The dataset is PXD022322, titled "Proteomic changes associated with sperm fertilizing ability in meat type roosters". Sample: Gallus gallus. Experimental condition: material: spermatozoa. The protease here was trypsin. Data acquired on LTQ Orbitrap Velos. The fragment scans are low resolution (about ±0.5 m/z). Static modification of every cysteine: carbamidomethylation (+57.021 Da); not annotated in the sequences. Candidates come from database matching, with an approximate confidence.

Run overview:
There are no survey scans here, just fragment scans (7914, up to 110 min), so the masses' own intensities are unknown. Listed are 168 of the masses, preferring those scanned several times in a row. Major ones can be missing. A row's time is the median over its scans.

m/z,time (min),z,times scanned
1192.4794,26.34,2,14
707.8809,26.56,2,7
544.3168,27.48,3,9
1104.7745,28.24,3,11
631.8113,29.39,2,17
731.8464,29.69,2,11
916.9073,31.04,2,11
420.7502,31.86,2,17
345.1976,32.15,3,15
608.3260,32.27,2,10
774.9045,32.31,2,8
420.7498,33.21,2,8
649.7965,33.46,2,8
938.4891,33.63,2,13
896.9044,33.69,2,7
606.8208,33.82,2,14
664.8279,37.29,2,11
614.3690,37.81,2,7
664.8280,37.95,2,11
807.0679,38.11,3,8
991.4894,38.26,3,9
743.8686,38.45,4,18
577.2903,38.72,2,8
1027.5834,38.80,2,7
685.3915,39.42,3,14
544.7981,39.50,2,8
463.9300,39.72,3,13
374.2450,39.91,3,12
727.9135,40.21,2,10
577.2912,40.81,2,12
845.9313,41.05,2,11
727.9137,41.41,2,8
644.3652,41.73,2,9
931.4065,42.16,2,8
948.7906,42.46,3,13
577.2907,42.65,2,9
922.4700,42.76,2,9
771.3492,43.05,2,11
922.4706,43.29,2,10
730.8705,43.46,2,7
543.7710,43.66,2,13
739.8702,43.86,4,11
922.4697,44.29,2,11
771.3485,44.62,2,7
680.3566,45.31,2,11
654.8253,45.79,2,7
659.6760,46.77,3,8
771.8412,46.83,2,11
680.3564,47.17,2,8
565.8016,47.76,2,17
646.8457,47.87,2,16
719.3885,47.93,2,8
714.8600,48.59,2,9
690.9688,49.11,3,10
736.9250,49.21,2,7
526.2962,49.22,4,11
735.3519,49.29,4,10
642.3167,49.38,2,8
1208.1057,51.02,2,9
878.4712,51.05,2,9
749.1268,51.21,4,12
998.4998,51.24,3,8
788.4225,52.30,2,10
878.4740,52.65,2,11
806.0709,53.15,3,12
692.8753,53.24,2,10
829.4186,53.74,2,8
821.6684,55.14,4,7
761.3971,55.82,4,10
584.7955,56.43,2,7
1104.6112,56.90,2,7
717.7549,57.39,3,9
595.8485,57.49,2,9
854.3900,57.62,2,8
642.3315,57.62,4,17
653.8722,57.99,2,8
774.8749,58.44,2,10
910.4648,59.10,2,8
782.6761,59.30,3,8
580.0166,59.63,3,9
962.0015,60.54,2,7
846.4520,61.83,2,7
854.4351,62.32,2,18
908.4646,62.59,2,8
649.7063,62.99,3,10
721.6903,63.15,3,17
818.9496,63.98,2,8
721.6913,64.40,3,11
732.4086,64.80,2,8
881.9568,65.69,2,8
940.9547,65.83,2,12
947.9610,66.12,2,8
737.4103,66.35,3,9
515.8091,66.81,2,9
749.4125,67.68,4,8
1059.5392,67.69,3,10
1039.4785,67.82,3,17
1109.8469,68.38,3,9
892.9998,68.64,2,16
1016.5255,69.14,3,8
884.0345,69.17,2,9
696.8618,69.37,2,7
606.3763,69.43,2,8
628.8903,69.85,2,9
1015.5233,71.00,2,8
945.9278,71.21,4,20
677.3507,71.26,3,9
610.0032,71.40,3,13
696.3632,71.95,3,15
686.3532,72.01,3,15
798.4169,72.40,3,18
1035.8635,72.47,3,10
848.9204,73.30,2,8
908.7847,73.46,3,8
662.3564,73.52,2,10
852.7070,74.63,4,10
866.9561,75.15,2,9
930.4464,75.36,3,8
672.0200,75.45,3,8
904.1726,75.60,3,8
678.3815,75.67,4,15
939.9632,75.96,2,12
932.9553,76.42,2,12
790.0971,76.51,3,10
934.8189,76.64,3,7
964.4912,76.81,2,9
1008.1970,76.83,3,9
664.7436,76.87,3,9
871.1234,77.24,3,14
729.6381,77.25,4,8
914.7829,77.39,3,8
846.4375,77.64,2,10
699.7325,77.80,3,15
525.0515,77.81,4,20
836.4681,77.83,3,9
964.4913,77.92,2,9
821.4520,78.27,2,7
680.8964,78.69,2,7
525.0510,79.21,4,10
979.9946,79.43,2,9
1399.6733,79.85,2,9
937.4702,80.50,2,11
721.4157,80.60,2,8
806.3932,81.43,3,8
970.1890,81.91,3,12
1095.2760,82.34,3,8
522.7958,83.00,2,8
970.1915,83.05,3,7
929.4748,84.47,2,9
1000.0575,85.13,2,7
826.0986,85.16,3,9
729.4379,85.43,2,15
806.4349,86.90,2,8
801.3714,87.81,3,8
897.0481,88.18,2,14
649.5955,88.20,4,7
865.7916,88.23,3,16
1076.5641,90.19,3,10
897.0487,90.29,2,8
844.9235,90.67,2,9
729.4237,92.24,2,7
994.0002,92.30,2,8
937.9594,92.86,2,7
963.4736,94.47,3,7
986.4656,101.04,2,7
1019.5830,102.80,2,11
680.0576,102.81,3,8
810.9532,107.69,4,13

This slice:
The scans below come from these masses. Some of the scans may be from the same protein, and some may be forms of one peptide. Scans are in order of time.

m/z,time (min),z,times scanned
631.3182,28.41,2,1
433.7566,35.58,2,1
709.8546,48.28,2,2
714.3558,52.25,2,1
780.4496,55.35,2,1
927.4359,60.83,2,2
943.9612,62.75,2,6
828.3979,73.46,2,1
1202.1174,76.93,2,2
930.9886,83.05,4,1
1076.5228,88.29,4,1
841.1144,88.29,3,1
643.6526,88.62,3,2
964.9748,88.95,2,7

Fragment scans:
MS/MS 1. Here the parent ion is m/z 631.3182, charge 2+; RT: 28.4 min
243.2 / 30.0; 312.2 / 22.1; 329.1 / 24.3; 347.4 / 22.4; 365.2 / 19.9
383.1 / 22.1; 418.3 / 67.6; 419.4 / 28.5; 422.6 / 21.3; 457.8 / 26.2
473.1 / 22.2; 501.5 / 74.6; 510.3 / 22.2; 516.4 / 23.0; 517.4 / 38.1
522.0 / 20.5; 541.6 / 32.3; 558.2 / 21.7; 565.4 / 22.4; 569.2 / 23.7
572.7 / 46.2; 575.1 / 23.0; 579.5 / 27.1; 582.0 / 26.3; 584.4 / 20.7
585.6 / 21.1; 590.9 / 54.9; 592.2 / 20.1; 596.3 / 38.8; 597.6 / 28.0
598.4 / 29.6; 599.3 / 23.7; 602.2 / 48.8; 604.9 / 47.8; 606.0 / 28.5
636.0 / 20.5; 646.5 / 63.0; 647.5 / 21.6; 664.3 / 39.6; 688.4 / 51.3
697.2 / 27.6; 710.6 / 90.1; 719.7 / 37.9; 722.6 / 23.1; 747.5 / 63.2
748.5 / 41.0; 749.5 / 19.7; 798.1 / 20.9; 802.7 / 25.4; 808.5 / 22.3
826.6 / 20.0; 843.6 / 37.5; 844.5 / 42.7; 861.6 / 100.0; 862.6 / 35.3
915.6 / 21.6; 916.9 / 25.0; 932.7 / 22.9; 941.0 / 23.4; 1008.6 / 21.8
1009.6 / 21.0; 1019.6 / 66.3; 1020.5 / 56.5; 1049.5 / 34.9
Fragment annotation:
| m/z | ion |
|---|---|
| 861.6 | y(8) |
| 418.3 | y(4) |
| 1019.6 | y(10) |
| 747.5 | y(7) |
| 646.5 | y(6) |
| 844.5 | b(8) |
| 517.4 | y(5) |
| 862.6 | y(8) 13C |
| 243.2 | b(2) |
| 598.4 | b(6)-H2O |
| 932.7 | y(9) |
| 347.4 | y(3) |
| 510.3 | y(10)²⁺ |
| 312.2 | b(3)-H2O |
| 915.6 | b(9) |
| 647.5 | y(6) 13C |
Peptide: EISANTEVAEAK, 0.99

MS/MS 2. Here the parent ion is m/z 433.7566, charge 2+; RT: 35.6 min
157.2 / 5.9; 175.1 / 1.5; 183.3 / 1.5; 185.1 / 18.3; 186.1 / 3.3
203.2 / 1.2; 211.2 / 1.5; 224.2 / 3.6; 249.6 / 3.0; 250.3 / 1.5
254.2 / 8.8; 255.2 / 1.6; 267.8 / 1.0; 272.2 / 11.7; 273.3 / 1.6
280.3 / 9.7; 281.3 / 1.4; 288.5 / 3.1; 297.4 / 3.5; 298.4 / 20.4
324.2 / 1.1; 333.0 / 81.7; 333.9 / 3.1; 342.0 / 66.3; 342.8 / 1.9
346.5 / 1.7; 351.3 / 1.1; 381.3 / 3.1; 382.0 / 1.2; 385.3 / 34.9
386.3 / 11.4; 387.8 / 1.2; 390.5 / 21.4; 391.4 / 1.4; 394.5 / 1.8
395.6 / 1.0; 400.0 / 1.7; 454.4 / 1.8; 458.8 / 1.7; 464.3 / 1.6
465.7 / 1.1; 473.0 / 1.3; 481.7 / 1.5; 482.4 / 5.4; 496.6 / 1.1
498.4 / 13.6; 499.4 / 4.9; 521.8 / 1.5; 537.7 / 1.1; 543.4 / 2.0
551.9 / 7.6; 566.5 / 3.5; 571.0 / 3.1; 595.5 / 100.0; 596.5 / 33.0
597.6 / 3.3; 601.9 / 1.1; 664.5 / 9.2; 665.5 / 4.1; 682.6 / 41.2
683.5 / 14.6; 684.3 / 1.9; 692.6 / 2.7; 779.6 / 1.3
Fragment annotation:
| m/z | ion |
|---|---|
| 595.5 | y(5) |
| 333.0 | y(6)-H2O²⁺ |
| 342.0 | y(6)²⁺ |
| 682.6 | y(6) |
| 385.3 | y(3) |
| 596.5 | y(5) 13C |
| 390.5 | y(7)²⁺ |
| 298.4 | y(5)²⁺ |
| 185.1 | b(2) |
| 683.5 | y(6) 13C |
| 498.4 | y(4) |
| 272.2 | b(3) |
| 386.3 | y(3) 13C |
| 664.5 | y(6)-H2O or a(7) |
| 254.2 | b(3)-H2O |
| 482.4 | b(5) |
| 499.4 | y(4) 13C |
| 692.6 | b(7) |
Peptide: SPSPLPLR, 0.99

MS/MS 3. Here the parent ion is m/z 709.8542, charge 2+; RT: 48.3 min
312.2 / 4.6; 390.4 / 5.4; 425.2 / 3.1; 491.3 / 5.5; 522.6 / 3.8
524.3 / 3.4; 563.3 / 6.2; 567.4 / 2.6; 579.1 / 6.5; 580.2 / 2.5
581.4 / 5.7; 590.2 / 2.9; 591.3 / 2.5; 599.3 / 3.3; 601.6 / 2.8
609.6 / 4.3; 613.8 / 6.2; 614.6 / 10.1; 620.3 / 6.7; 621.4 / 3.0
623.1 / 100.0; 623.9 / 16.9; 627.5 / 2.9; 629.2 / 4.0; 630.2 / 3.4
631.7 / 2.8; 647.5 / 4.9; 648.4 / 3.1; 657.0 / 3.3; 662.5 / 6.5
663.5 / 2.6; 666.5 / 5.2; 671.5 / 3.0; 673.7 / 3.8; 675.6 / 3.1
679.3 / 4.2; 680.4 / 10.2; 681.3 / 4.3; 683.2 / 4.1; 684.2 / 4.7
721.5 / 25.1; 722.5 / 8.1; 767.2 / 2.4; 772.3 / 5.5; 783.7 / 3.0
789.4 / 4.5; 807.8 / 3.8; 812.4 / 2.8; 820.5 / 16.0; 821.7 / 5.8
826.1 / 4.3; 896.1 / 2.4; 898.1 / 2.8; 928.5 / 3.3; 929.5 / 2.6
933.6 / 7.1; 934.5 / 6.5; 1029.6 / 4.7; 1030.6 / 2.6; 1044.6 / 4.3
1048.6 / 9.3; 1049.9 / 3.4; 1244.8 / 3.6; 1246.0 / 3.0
Fragment annotation:
| m/z | ion |
|---|---|
| 623.1 | y(11)²⁺ |
| 721.5 | y(6) |
| 820.5 | y(7) |
| 680.4 | b(7)-H2O |
| 1048.6 | y(9) |
| 722.5 | y(6) 13C |
| 933.6 | y(8) |
| 620.3 | y(5) |
| 821.7 | y(7) 13C |
| 581.4 | b(6)-H2O |
| 491.3 | y(4) |
| 390.4 | y(3) |
| 1029.6 | b(10) |
| 681.3 | b(7)-H2O 13C |
| 928.5 | b(9) |
| 599.3 | b(6) |
| 621.4 | y(5) 13C |
Peptide: SSPVDLVTETDQK, 0.99

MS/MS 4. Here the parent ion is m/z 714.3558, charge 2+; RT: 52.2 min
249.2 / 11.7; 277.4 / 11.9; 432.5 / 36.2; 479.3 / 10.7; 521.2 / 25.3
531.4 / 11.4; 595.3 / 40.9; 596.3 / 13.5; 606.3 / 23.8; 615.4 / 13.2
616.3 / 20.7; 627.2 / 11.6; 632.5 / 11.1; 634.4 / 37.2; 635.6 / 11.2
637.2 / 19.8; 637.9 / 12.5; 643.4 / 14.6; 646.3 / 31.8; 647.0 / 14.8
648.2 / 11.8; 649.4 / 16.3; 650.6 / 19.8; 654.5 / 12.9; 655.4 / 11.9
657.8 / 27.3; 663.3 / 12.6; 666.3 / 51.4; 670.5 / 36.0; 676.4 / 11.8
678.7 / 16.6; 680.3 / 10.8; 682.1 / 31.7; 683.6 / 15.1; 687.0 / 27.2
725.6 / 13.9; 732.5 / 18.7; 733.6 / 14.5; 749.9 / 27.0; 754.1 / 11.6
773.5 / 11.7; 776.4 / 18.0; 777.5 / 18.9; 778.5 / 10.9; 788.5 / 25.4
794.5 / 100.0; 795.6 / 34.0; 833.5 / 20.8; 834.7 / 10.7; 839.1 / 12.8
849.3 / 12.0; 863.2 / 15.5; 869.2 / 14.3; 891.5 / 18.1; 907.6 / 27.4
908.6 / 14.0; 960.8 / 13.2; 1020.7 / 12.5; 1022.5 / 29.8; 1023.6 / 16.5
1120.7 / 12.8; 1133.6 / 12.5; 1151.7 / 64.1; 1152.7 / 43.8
Fragment annotation:
| m/z | ion |
|---|---|
| 794.5 | y(7) |
| 1151.7 | y(10) |
| 666.3 | y(6) |
| 1152.7 | y(10) 13C |
| 595.3 | y(5) |
| 634.4 | b(5) |
| 432.5 | y(4) |
| 795.6 | y(7) 13C |
| 1022.5 | y(9) |
| 907.6 | y(8) |
| 521.2 | b(4) |
| 606.3 | a(5) |
| 833.5 | b(7) |
| 616.3 | b(5)-H2O |
| 776.4 | y(7)-H2O |
| 1023.6 | y(9) 13C |
| 908.6 | y(8) 13C |
| 596.3 | y(5) 13C |
| 1133.6 | y(10)-H2O |
| 277.4 | b(2) |
| 249.2 | a(2) |
Peptide: IYEDIQAYDVAK, 0.99

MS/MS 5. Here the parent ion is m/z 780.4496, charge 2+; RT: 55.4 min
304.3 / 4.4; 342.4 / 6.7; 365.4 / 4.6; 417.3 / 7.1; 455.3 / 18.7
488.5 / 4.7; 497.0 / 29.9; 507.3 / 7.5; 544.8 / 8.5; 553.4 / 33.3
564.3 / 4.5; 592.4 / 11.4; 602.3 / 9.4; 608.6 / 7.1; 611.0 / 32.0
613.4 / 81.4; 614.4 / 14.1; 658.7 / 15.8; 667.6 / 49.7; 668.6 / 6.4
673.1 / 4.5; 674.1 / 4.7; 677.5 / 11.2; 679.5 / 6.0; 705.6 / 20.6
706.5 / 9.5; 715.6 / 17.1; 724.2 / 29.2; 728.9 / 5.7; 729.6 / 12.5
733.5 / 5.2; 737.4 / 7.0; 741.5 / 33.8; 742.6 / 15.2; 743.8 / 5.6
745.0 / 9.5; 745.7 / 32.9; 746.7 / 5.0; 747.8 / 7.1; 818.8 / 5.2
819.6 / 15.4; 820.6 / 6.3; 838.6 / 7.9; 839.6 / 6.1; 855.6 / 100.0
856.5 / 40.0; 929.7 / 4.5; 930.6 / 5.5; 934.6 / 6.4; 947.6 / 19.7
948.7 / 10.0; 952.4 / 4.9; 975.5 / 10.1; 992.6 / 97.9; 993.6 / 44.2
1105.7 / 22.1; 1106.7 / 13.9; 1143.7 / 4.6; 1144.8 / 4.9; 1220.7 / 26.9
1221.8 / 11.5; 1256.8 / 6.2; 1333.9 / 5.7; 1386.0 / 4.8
Fragment annotation:
| m/z | ion |
|---|---|
| 855.6 | y(7) |
| 992.6 | y(8) |
| 613.4 | y(5) |
| 667.6 | y(11)²⁺ |
| 993.6 | y(8) 13C |
| 856.5 | y(7) 13C |
| 741.5 | y(6) |
| 553.4 | y(9)²⁺ |
| 611.0 | y(10)²⁺ |
| 497.0 | y(8)²⁺ |
| 724.2 | y(12)²⁺ |
| 1220.7 | y(10) |
| 1105.7 | y(9) |
| 705.6 | b(6) |
| 947.6 | b(8) |
| 455.3 | b(4) |
| 819.6 | b(7) |
| 742.6 | y(6) 13C |
| 614.4 | y(5) 13C |
| 1106.7 | y(9) 13C |
| 1221.8 | y(10) 13C |
| 677.5 | a(6) |
| 975.5 | y(8)-NH3 |
| 948.7 | b(8) 13C |
| 706.5 | b(6) 13C |
| 838.6 | y(7)-NH3 |
| 417.3 | y(3) |
| 820.6 | b(7) 13C |
| 1256.8 | b(11) |
| 1333.9 | y(11) |
| 930.6 | b(8)-NH3 |
| 1143.7 | b(10) |
| 929.7 | b(8)-H2O |
| 304.3 | y(2) |
Peptide: LLIDIHNQPVLER, 0.99

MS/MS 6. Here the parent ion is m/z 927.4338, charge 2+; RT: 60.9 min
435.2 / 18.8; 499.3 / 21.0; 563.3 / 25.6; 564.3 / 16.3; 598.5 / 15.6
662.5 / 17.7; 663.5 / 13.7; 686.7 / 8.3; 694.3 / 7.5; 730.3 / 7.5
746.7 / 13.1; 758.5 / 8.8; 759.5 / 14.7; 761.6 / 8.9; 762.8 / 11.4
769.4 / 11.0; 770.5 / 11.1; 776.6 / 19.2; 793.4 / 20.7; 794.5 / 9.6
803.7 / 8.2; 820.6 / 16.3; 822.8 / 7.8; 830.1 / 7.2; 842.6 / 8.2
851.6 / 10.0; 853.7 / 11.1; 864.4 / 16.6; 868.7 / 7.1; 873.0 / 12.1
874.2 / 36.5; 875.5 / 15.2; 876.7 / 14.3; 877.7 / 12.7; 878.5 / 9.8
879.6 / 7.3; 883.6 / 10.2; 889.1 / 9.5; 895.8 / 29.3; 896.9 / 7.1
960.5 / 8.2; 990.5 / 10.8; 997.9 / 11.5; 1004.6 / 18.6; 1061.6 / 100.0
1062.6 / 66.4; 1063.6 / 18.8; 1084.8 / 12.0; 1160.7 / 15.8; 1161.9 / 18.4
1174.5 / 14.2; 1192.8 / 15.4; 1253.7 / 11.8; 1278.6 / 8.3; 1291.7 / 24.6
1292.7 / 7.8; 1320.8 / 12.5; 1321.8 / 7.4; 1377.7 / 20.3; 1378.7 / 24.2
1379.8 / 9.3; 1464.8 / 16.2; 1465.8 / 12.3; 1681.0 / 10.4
Fragment annotation:
| m/z | ion |
|---|---|
| 499.3 | b(5) |
| 793.4 | y(6)-NH3 |
| 1004.6 | y(8) |
| 1464.8 | b(13) |
| 1174.5 | b(11)-NH3 |
| 1465.8 | b(13) 13C |
| 794.5 | y(6)-NH3 13C |
Peptide: GVRDATSYPPM[+15.9949]CLQDK, 0.20 or SIDVSCNDSDLVNFIR, 0.10
More than one peptide fits the precursor and some of the fragments.

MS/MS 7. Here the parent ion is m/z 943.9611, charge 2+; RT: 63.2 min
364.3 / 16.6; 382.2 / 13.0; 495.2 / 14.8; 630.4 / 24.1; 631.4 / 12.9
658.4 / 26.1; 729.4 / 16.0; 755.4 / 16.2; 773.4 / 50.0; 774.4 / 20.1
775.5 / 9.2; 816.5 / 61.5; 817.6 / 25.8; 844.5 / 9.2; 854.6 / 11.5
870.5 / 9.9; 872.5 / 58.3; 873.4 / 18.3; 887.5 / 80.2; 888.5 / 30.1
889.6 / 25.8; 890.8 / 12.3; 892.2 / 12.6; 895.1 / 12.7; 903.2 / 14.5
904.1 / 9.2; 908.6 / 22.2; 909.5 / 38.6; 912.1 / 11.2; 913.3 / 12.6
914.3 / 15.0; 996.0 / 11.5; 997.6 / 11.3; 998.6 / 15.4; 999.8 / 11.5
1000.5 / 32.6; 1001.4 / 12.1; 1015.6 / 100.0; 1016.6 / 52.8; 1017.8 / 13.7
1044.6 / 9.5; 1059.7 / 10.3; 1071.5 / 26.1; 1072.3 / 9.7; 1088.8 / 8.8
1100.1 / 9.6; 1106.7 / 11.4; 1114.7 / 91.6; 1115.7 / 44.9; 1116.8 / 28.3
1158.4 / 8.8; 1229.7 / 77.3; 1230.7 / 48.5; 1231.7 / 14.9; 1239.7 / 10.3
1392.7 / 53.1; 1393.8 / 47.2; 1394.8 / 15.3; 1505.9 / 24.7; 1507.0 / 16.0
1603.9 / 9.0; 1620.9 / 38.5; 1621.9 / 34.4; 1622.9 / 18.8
Fragment annotation:
| m/z | ion |
|---|---|
| 1015.6 | y(9) |
| 1114.7 | y(10) |
| 887.5 | y(8) |
| 1229.7 | y(11) |
| 816.5 | y(7) |
| 872.5 | b(7) |
| 1392.7 | y(12) |
| 1016.6 | y(9) 13C |
| 773.4 | b(6) |
| 1230.7 | y(11) 13C |
| 1393.8 | y(12) 13C |
| 1115.7 | y(10) 13C |
| 1620.9 | y(14) |
| 1621.9 | y(14) 13C |
| 1000.5 | b(8) |
| 888.5 | y(8) 13C |
| 658.4 | b(5) |
| 1071.5 | b(9) |
| 817.6 | y(7) 13C |
| 1505.9 | y(13) |
| 630.4 | y(5) |
| 774.4 | b(6) 13C |
| 873.4 | b(7) 13C |
| 364.3 | b(3)-H2O |
| 755.4 | b(6)-H2O |
| 729.4 | y(6) |
| 1507.0 | y(13) 13C |
| 495.2 | b(4) |
| 382.2 | b(3) |
| 631.4 | y(5) 13C |
| 1001.4 | b(8) 13C |
| 854.6 | b(7)-H2O |
| 997.6 | y(9)-H2O |
| 870.5 | y(8)-NH3 |
| 1072.3 | b(9) 13C |
| 844.5 | a(7) |
Peptide: HEDLYDVQASVNEVIR, 0.99

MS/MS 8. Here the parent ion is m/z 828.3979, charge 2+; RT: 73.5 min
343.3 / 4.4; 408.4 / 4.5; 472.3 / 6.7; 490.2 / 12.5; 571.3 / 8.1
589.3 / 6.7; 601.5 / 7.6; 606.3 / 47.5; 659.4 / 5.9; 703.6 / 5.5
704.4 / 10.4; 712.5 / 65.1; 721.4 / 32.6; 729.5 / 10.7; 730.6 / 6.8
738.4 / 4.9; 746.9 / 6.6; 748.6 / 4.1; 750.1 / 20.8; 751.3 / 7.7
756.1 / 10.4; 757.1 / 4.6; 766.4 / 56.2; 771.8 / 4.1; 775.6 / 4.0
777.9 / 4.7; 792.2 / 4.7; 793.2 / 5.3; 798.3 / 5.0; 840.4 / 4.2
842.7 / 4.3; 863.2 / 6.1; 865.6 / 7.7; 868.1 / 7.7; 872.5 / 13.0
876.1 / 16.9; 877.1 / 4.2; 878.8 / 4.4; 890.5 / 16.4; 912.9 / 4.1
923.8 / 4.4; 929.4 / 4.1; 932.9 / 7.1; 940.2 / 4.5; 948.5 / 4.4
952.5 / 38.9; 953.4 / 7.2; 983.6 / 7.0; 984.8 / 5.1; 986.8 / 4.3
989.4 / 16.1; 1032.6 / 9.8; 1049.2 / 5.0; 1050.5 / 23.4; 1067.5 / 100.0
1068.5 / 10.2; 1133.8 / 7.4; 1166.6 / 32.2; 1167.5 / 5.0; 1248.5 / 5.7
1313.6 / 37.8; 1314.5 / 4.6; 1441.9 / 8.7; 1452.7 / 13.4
Fragment annotation:
| m/z | ion |
|---|---|
| 952.5 | b(10) |
| 1166.6 | b(12) |
| 989.4 | y(9) |
| 490.2 | y(4) |
| 704.4 | y(6) |
| 953.4 | b(10) 13C |
| 472.3 | y(4)-H2O |
| 1167.5 | b(12) 13C |
Peptide: SGSNLAHSTPVDMPSR, 0.40

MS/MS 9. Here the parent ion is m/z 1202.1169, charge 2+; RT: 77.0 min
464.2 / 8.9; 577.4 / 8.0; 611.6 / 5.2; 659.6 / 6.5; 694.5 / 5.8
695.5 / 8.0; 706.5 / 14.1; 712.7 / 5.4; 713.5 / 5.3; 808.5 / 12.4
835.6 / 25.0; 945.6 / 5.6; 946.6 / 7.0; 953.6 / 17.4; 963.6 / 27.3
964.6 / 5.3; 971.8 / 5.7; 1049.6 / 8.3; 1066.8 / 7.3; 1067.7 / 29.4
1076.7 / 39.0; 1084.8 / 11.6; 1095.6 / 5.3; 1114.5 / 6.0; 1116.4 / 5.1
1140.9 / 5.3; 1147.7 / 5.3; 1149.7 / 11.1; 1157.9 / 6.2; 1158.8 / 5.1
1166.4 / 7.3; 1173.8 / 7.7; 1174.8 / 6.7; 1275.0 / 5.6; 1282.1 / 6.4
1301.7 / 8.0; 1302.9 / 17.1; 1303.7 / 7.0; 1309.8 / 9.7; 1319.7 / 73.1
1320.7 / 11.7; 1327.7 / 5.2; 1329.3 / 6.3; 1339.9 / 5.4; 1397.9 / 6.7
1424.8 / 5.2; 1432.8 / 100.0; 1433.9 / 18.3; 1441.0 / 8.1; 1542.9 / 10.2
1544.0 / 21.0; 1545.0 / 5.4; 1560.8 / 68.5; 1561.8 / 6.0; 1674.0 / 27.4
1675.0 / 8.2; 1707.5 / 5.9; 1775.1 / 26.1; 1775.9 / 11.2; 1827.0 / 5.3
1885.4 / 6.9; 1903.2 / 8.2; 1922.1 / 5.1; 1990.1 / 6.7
Fragment annotation:
| m/z | ion |
|---|---|
| 1432.8 | y(12) |
| 1319.7 | y(11) |
| 1560.8 | y(13) |
| 1076.7 | y(9) |
| 1067.7 | b(10)-NH3 |
| 1674.0 | y(14) |
| 963.6 | y(8) |
| 1775.1 | y(15) |
| 835.6 | y(7) |
| 1544.0 | y(13)-NH3 |
| 1433.9 | y(12) 13C |
| 953.6 | b(9)-H2O |
| 1302.9 | y(11)-NH3 |
| 706.5 | y(6) |
| 1320.7 | y(11) 13C |
| 1084.8 | b(10) |
| 1775.9 | y(15) 13C |
| 1542.9 | y(13)-H2O |
| 1309.8 | b(12)-H2O |
| 464.2 | y(4) |
| 1903.2 | y(16) |
| 1675.0 | y(14) 13C |
| 1441.0 | b(13) |
| 577.4 | y(5) |
| 1301.7 | y(11)-H2O |
| 1173.8 | y(10)-H2O |
| 1066.8 | b(10)-H2O |
| 1303.7 | y(11)-NH3 13C |
| 946.6 | y(8)-NH3 |
| 1990.1 | y(17) |
| 1174.8 | y(10)-H2O 13C |
| 1561.8 | y(13) 13C |
| 971.8 | b(9) |
| 945.6 | y(8)-H2O |
| 712.7 | b(7)-H2O |
| 1545.0 | y(13)-NH3 13C |
| 1827.0 | b(16) |
| 964.6 | y(8) 13C |
| 1327.7 | b(12) |
| 1922.1 | b(17)-H2O |
Peptide: QLATSQTLQLQDLQEELTSTR, 0.99

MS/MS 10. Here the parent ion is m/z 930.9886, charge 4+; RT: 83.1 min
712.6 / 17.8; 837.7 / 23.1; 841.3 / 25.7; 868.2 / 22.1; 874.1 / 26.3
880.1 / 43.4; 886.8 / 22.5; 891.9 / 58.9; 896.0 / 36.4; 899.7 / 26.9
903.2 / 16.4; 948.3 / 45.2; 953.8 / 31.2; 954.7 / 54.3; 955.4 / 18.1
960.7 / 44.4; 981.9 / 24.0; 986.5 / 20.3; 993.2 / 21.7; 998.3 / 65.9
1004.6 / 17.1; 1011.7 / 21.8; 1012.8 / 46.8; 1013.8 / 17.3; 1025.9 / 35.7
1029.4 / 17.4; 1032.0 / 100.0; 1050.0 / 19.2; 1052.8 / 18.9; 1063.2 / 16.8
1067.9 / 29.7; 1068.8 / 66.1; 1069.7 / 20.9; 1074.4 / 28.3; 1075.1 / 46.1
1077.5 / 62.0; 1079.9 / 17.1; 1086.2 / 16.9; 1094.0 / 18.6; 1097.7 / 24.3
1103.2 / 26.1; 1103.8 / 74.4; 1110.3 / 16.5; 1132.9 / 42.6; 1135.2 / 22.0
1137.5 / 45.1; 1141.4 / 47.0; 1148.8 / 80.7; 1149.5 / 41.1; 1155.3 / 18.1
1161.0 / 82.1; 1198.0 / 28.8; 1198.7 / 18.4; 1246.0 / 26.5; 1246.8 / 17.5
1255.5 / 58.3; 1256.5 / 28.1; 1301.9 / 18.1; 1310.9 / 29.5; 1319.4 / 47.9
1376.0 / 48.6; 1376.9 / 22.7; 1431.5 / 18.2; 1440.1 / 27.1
Fragment annotation:
| m/z | ion |
|---|---|
| 1161.0 | y(30)³⁺ |
| 998.3 | y(25)³⁺ or b(26)³⁺ |
| 1077.5 | y(18)²⁺ |
| 1255.5 | y(21)²⁺ |
| 1376.0 | y(23)²⁺ |
| 1319.4 | y(22)²⁺ |
| 1141.4 | y(19)²⁺ |
| 1012.8 | y(17)²⁺ |
| 948.3 | y(16)²⁺ |
| 880.1 | y(22)³⁺ |
| 1198.0 | y(20)²⁺ |
| 1440.1 | y(24)²⁺ |
Peptide: QLATSQTLQLQDLQEELTSTRLELNHVQQDLK, 0.99

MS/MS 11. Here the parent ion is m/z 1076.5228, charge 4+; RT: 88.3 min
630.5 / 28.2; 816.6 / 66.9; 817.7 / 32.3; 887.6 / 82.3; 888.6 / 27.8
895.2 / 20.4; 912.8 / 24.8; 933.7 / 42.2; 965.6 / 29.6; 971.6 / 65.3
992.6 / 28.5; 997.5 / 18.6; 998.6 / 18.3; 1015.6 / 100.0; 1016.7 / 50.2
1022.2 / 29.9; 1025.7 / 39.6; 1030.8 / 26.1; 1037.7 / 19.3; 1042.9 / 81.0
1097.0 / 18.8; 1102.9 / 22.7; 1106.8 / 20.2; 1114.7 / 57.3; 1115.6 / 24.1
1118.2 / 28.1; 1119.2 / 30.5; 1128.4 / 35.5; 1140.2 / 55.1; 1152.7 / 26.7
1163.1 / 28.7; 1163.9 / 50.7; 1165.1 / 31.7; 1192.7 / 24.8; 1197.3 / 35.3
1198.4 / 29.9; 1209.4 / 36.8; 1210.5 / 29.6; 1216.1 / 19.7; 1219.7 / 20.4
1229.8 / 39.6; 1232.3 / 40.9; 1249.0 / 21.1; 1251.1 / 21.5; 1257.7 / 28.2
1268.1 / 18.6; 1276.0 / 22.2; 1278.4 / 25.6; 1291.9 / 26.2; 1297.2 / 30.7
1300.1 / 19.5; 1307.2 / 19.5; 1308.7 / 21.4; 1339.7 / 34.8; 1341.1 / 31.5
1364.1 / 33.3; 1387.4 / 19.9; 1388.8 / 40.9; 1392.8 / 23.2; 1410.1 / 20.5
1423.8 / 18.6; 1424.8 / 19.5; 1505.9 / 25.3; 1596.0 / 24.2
Relative to scan 7, this peptide measures about 2416.15 Da heavier. Shared peaks include that scan's y(5), y(7), y(8), y(9), y(10), y(11), y(12) and y(13).
Fragment annotation:
| m/z | ion |
|---|---|
| 1015.6 | y(9) |
| 887.6 | y(8) |
| 816.6 | y(7) |
| 971.6 | b(26)³⁺ |
| 1114.7 | y(10) |
| 1016.7 | y(9) 13C |
| 933.7 | b(25)³⁺ |
| 1232.3 | y(32)³⁺ |
| 1229.8 | y(11) |
| 1209.4 | b(22)²⁺ |
| 1128.4 | y(19)²⁺ |
| 1339.7 | b(36)³⁺ |
| 1364.1 | y(36)³⁺ |
| 817.7 | y(7) 13C |
| 1341.1 | y(22)²⁺ |
| 1297.2 | y(34)³⁺ |
| 1022.2 | y(17)²⁺ |
| 630.5 | y(5) |
| 888.6 | y(8) 13C |
| 1505.9 | y(13) |
| 1192.7 | b(32)³⁺ |
| 1115.6 | y(10) 13C |
| 1392.8 | y(12) |
| 1308.7 | b(13) |
| 1424.8 | b(14) 13C |
| 1423.8 | b(14) |
Peptide: TLSIGHSGPESLEDTVM[+15.9949]DYIVRHEDLYDVQASVNEVIR, 0.99

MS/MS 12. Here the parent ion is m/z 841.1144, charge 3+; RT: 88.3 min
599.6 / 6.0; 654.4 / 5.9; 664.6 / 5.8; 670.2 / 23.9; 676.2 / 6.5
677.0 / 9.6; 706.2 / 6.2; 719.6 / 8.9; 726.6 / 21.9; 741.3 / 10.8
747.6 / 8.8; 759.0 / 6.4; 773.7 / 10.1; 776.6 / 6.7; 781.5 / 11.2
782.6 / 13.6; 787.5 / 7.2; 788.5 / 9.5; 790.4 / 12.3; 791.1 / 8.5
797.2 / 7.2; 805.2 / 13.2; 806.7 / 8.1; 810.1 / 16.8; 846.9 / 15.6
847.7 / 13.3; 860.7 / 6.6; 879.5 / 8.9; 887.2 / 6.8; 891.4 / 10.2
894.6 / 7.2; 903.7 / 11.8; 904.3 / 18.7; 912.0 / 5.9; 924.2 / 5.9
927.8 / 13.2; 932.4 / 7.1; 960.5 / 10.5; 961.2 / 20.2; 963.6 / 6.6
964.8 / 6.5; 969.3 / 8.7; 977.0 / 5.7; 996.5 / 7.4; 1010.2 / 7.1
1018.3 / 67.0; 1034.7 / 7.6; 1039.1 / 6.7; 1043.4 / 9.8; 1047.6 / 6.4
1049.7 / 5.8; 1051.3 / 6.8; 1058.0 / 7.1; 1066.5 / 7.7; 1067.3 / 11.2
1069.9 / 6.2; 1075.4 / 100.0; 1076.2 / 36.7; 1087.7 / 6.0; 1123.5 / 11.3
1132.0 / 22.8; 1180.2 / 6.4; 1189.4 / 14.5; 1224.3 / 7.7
Fragment annotation:
| m/z | ion |
|---|---|
| 1075.4 | y(19)²⁺ |
| 1018.3 | y(18)²⁺ |
| 670.2 | y(12)²⁺ |
| 1132.0 | y(20)²⁺ |
| 726.6 | y(13)²⁺ |
| 846.9 | y(15)²⁺ |
| 1189.4 | y(21)²⁺ |
| 790.4 | y(14)²⁺ |
| 903.7 | y(16)²⁺ |
| 960.5 | y(17)²⁺ |
| 719.6 | y(6) |
Peptide: SGDINDNLLQIGSTNLFKFPLSK, 0.99

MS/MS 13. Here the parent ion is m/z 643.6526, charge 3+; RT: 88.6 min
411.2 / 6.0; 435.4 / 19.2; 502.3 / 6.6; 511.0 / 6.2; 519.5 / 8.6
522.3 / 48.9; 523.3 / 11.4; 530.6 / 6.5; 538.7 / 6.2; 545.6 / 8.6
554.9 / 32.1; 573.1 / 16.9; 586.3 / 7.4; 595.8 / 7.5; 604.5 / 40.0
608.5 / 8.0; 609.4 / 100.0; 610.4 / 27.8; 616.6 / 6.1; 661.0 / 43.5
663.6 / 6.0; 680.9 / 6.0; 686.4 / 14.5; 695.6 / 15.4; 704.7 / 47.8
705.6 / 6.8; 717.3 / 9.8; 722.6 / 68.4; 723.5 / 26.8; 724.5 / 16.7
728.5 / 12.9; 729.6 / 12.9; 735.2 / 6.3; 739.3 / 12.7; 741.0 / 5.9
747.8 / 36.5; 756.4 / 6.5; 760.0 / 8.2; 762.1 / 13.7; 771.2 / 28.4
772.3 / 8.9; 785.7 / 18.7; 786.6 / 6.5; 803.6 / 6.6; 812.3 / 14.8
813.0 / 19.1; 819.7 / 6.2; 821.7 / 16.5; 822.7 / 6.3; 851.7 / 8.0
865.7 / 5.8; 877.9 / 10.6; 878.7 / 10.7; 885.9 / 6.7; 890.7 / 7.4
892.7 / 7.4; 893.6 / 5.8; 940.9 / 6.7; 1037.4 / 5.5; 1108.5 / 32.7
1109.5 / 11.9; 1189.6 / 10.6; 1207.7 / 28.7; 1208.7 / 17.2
Fragment annotation:
| m/z | ion |
|---|---|
| 609.4 | y(5) |
| 722.6 | y(6) or y(12)²⁺ |
| 522.3 | y(4) |
| 704.7 | b(13)²⁺ |
| 661.0 | b(12)²⁺ |
| 604.5 | b(11)²⁺ |
| 747.8 | b(14)²⁺ |
| 1108.5 | b(10) |
| 554.9 | b(10)²⁺ |
| 1207.7 | b(11) |
| 771.2 | y(13)²⁺ |
| 610.4 | y(5) 13C |
| 435.4 | y(3) |
| 1208.7 | b(11) 13C |
| 695.6 | b(13)-H2O²⁺ |
| 762.1 | y(13)-H2O²⁺ |
| 1109.5 | b(10) 13C |
| 523.3 | y(4) 13C |
| 877.9 | b(16)²⁺ |
| 1189.6 | b(11)-H2O |
| 519.5 | b(9)²⁺ |
| 892.7 | y(8) |
| 803.6 | y(7)-H2O |
| 1037.4 | b(9) |
Peptide: ISSTPECDFAVISSFIR, 0.99

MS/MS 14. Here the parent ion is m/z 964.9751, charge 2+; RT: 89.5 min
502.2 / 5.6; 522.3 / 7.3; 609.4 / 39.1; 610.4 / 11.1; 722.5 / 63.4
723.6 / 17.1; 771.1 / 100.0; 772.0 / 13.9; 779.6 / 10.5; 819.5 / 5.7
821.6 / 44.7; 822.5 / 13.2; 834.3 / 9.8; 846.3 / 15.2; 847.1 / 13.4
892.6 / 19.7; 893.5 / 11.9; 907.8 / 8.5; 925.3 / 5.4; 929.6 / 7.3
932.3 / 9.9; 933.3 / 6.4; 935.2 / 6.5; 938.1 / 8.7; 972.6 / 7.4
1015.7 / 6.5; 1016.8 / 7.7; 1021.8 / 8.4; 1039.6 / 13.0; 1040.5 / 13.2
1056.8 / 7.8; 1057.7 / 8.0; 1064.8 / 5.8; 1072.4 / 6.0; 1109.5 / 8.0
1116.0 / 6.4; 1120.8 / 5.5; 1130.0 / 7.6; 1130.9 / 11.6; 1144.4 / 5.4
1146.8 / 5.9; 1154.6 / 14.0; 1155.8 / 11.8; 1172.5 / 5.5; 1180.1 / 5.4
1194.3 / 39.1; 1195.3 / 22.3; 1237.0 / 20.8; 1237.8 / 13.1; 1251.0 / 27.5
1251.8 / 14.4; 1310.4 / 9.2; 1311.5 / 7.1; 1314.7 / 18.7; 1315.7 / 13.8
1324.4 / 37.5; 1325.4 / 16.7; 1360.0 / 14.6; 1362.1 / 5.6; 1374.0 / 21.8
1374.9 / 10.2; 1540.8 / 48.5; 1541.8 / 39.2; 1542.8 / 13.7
Same neutral mass as scan 13, at another charge. Shared peaks include that scan's y(4), y(5), y(8) and y(13)²⁺.
Fragment annotation:
| m/z | ion |
|---|---|
| 771.1 | y(13)²⁺ |
| 722.5 | y(6) |
| 1540.8 | y(13) |
| 821.6 | y(7) |
| 1541.8 | y(13) 13C |
| 609.4 | y(5) |
| 892.6 | y(8) |
| 1314.7 | y(11) |
| 723.6 | y(6) 13C |
| 1154.6 | y(10) |
| 1315.7 | y(11) 13C |
| 822.5 | y(7) 13C |
| 1039.6 | y(9) |
| 893.5 | y(8) 13C |
| 1155.8 | y(10) 13C |
| 610.4 | y(5) 13C |
| 522.3 | y(4) |
Peptide: ISSTPECDFAVISSFIR, 0.99

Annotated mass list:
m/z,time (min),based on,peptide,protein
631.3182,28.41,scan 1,EISANTEVAEAK,DNAH10
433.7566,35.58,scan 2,SPSPLPLR,SPATA18
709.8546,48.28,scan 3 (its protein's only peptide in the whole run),SSPVDLVTETDQK,IMPA1 (rests on one peptide)
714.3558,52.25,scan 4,IYEDIQAYDVAK,DNAH10
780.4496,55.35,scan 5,LLIDIHNQPVLER,AQP7
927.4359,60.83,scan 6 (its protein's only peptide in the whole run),GVRDATSYPPM[+15.9949]CLQDK (only a guess),"CES1L1, if the peptide is right (rests on one peptide)"
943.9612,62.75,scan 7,HEDLYDVQASVNEVIR,SPATA18
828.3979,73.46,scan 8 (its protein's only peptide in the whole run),SGSNLAHSTPVDMPSR (only a guess),"FNIP2, if the peptide is right (rests on one peptide)"
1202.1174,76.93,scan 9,QLATSQTLQLQDLQEELTSTR,SPATA18
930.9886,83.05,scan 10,QLATSQTLQLQDLQEELTSTRLELNHVQQDLK,a variant or close relative of SPATA18
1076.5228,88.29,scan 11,TLSIGHSGPESLEDTVM[+15.9949]DYIVRHEDLYDVQASVNEVIR,SPATA18
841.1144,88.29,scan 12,SGDINDNLLQIGSTNLFKFPLSK,DNAH10
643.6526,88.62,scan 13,ISSTPECDFAVISSFIR,SPATA18
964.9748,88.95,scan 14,ISSTPECDFAVISSFIR,SPATA18

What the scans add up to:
- Scans 1, 4 and 12: 3 peptides of Dynein axonemal heavy chain 10 (DNAH10, A0A8V1A6M2). These scans cover residues 909-931, 2874-2885 and 3217-3228 of its 4600 residues.
- Scans 2, 7, 9, 10, 11, 13 and 14: 6 peptides of Mitochondria-eating protein (SPATA18, E1BW58) or of its close relatives.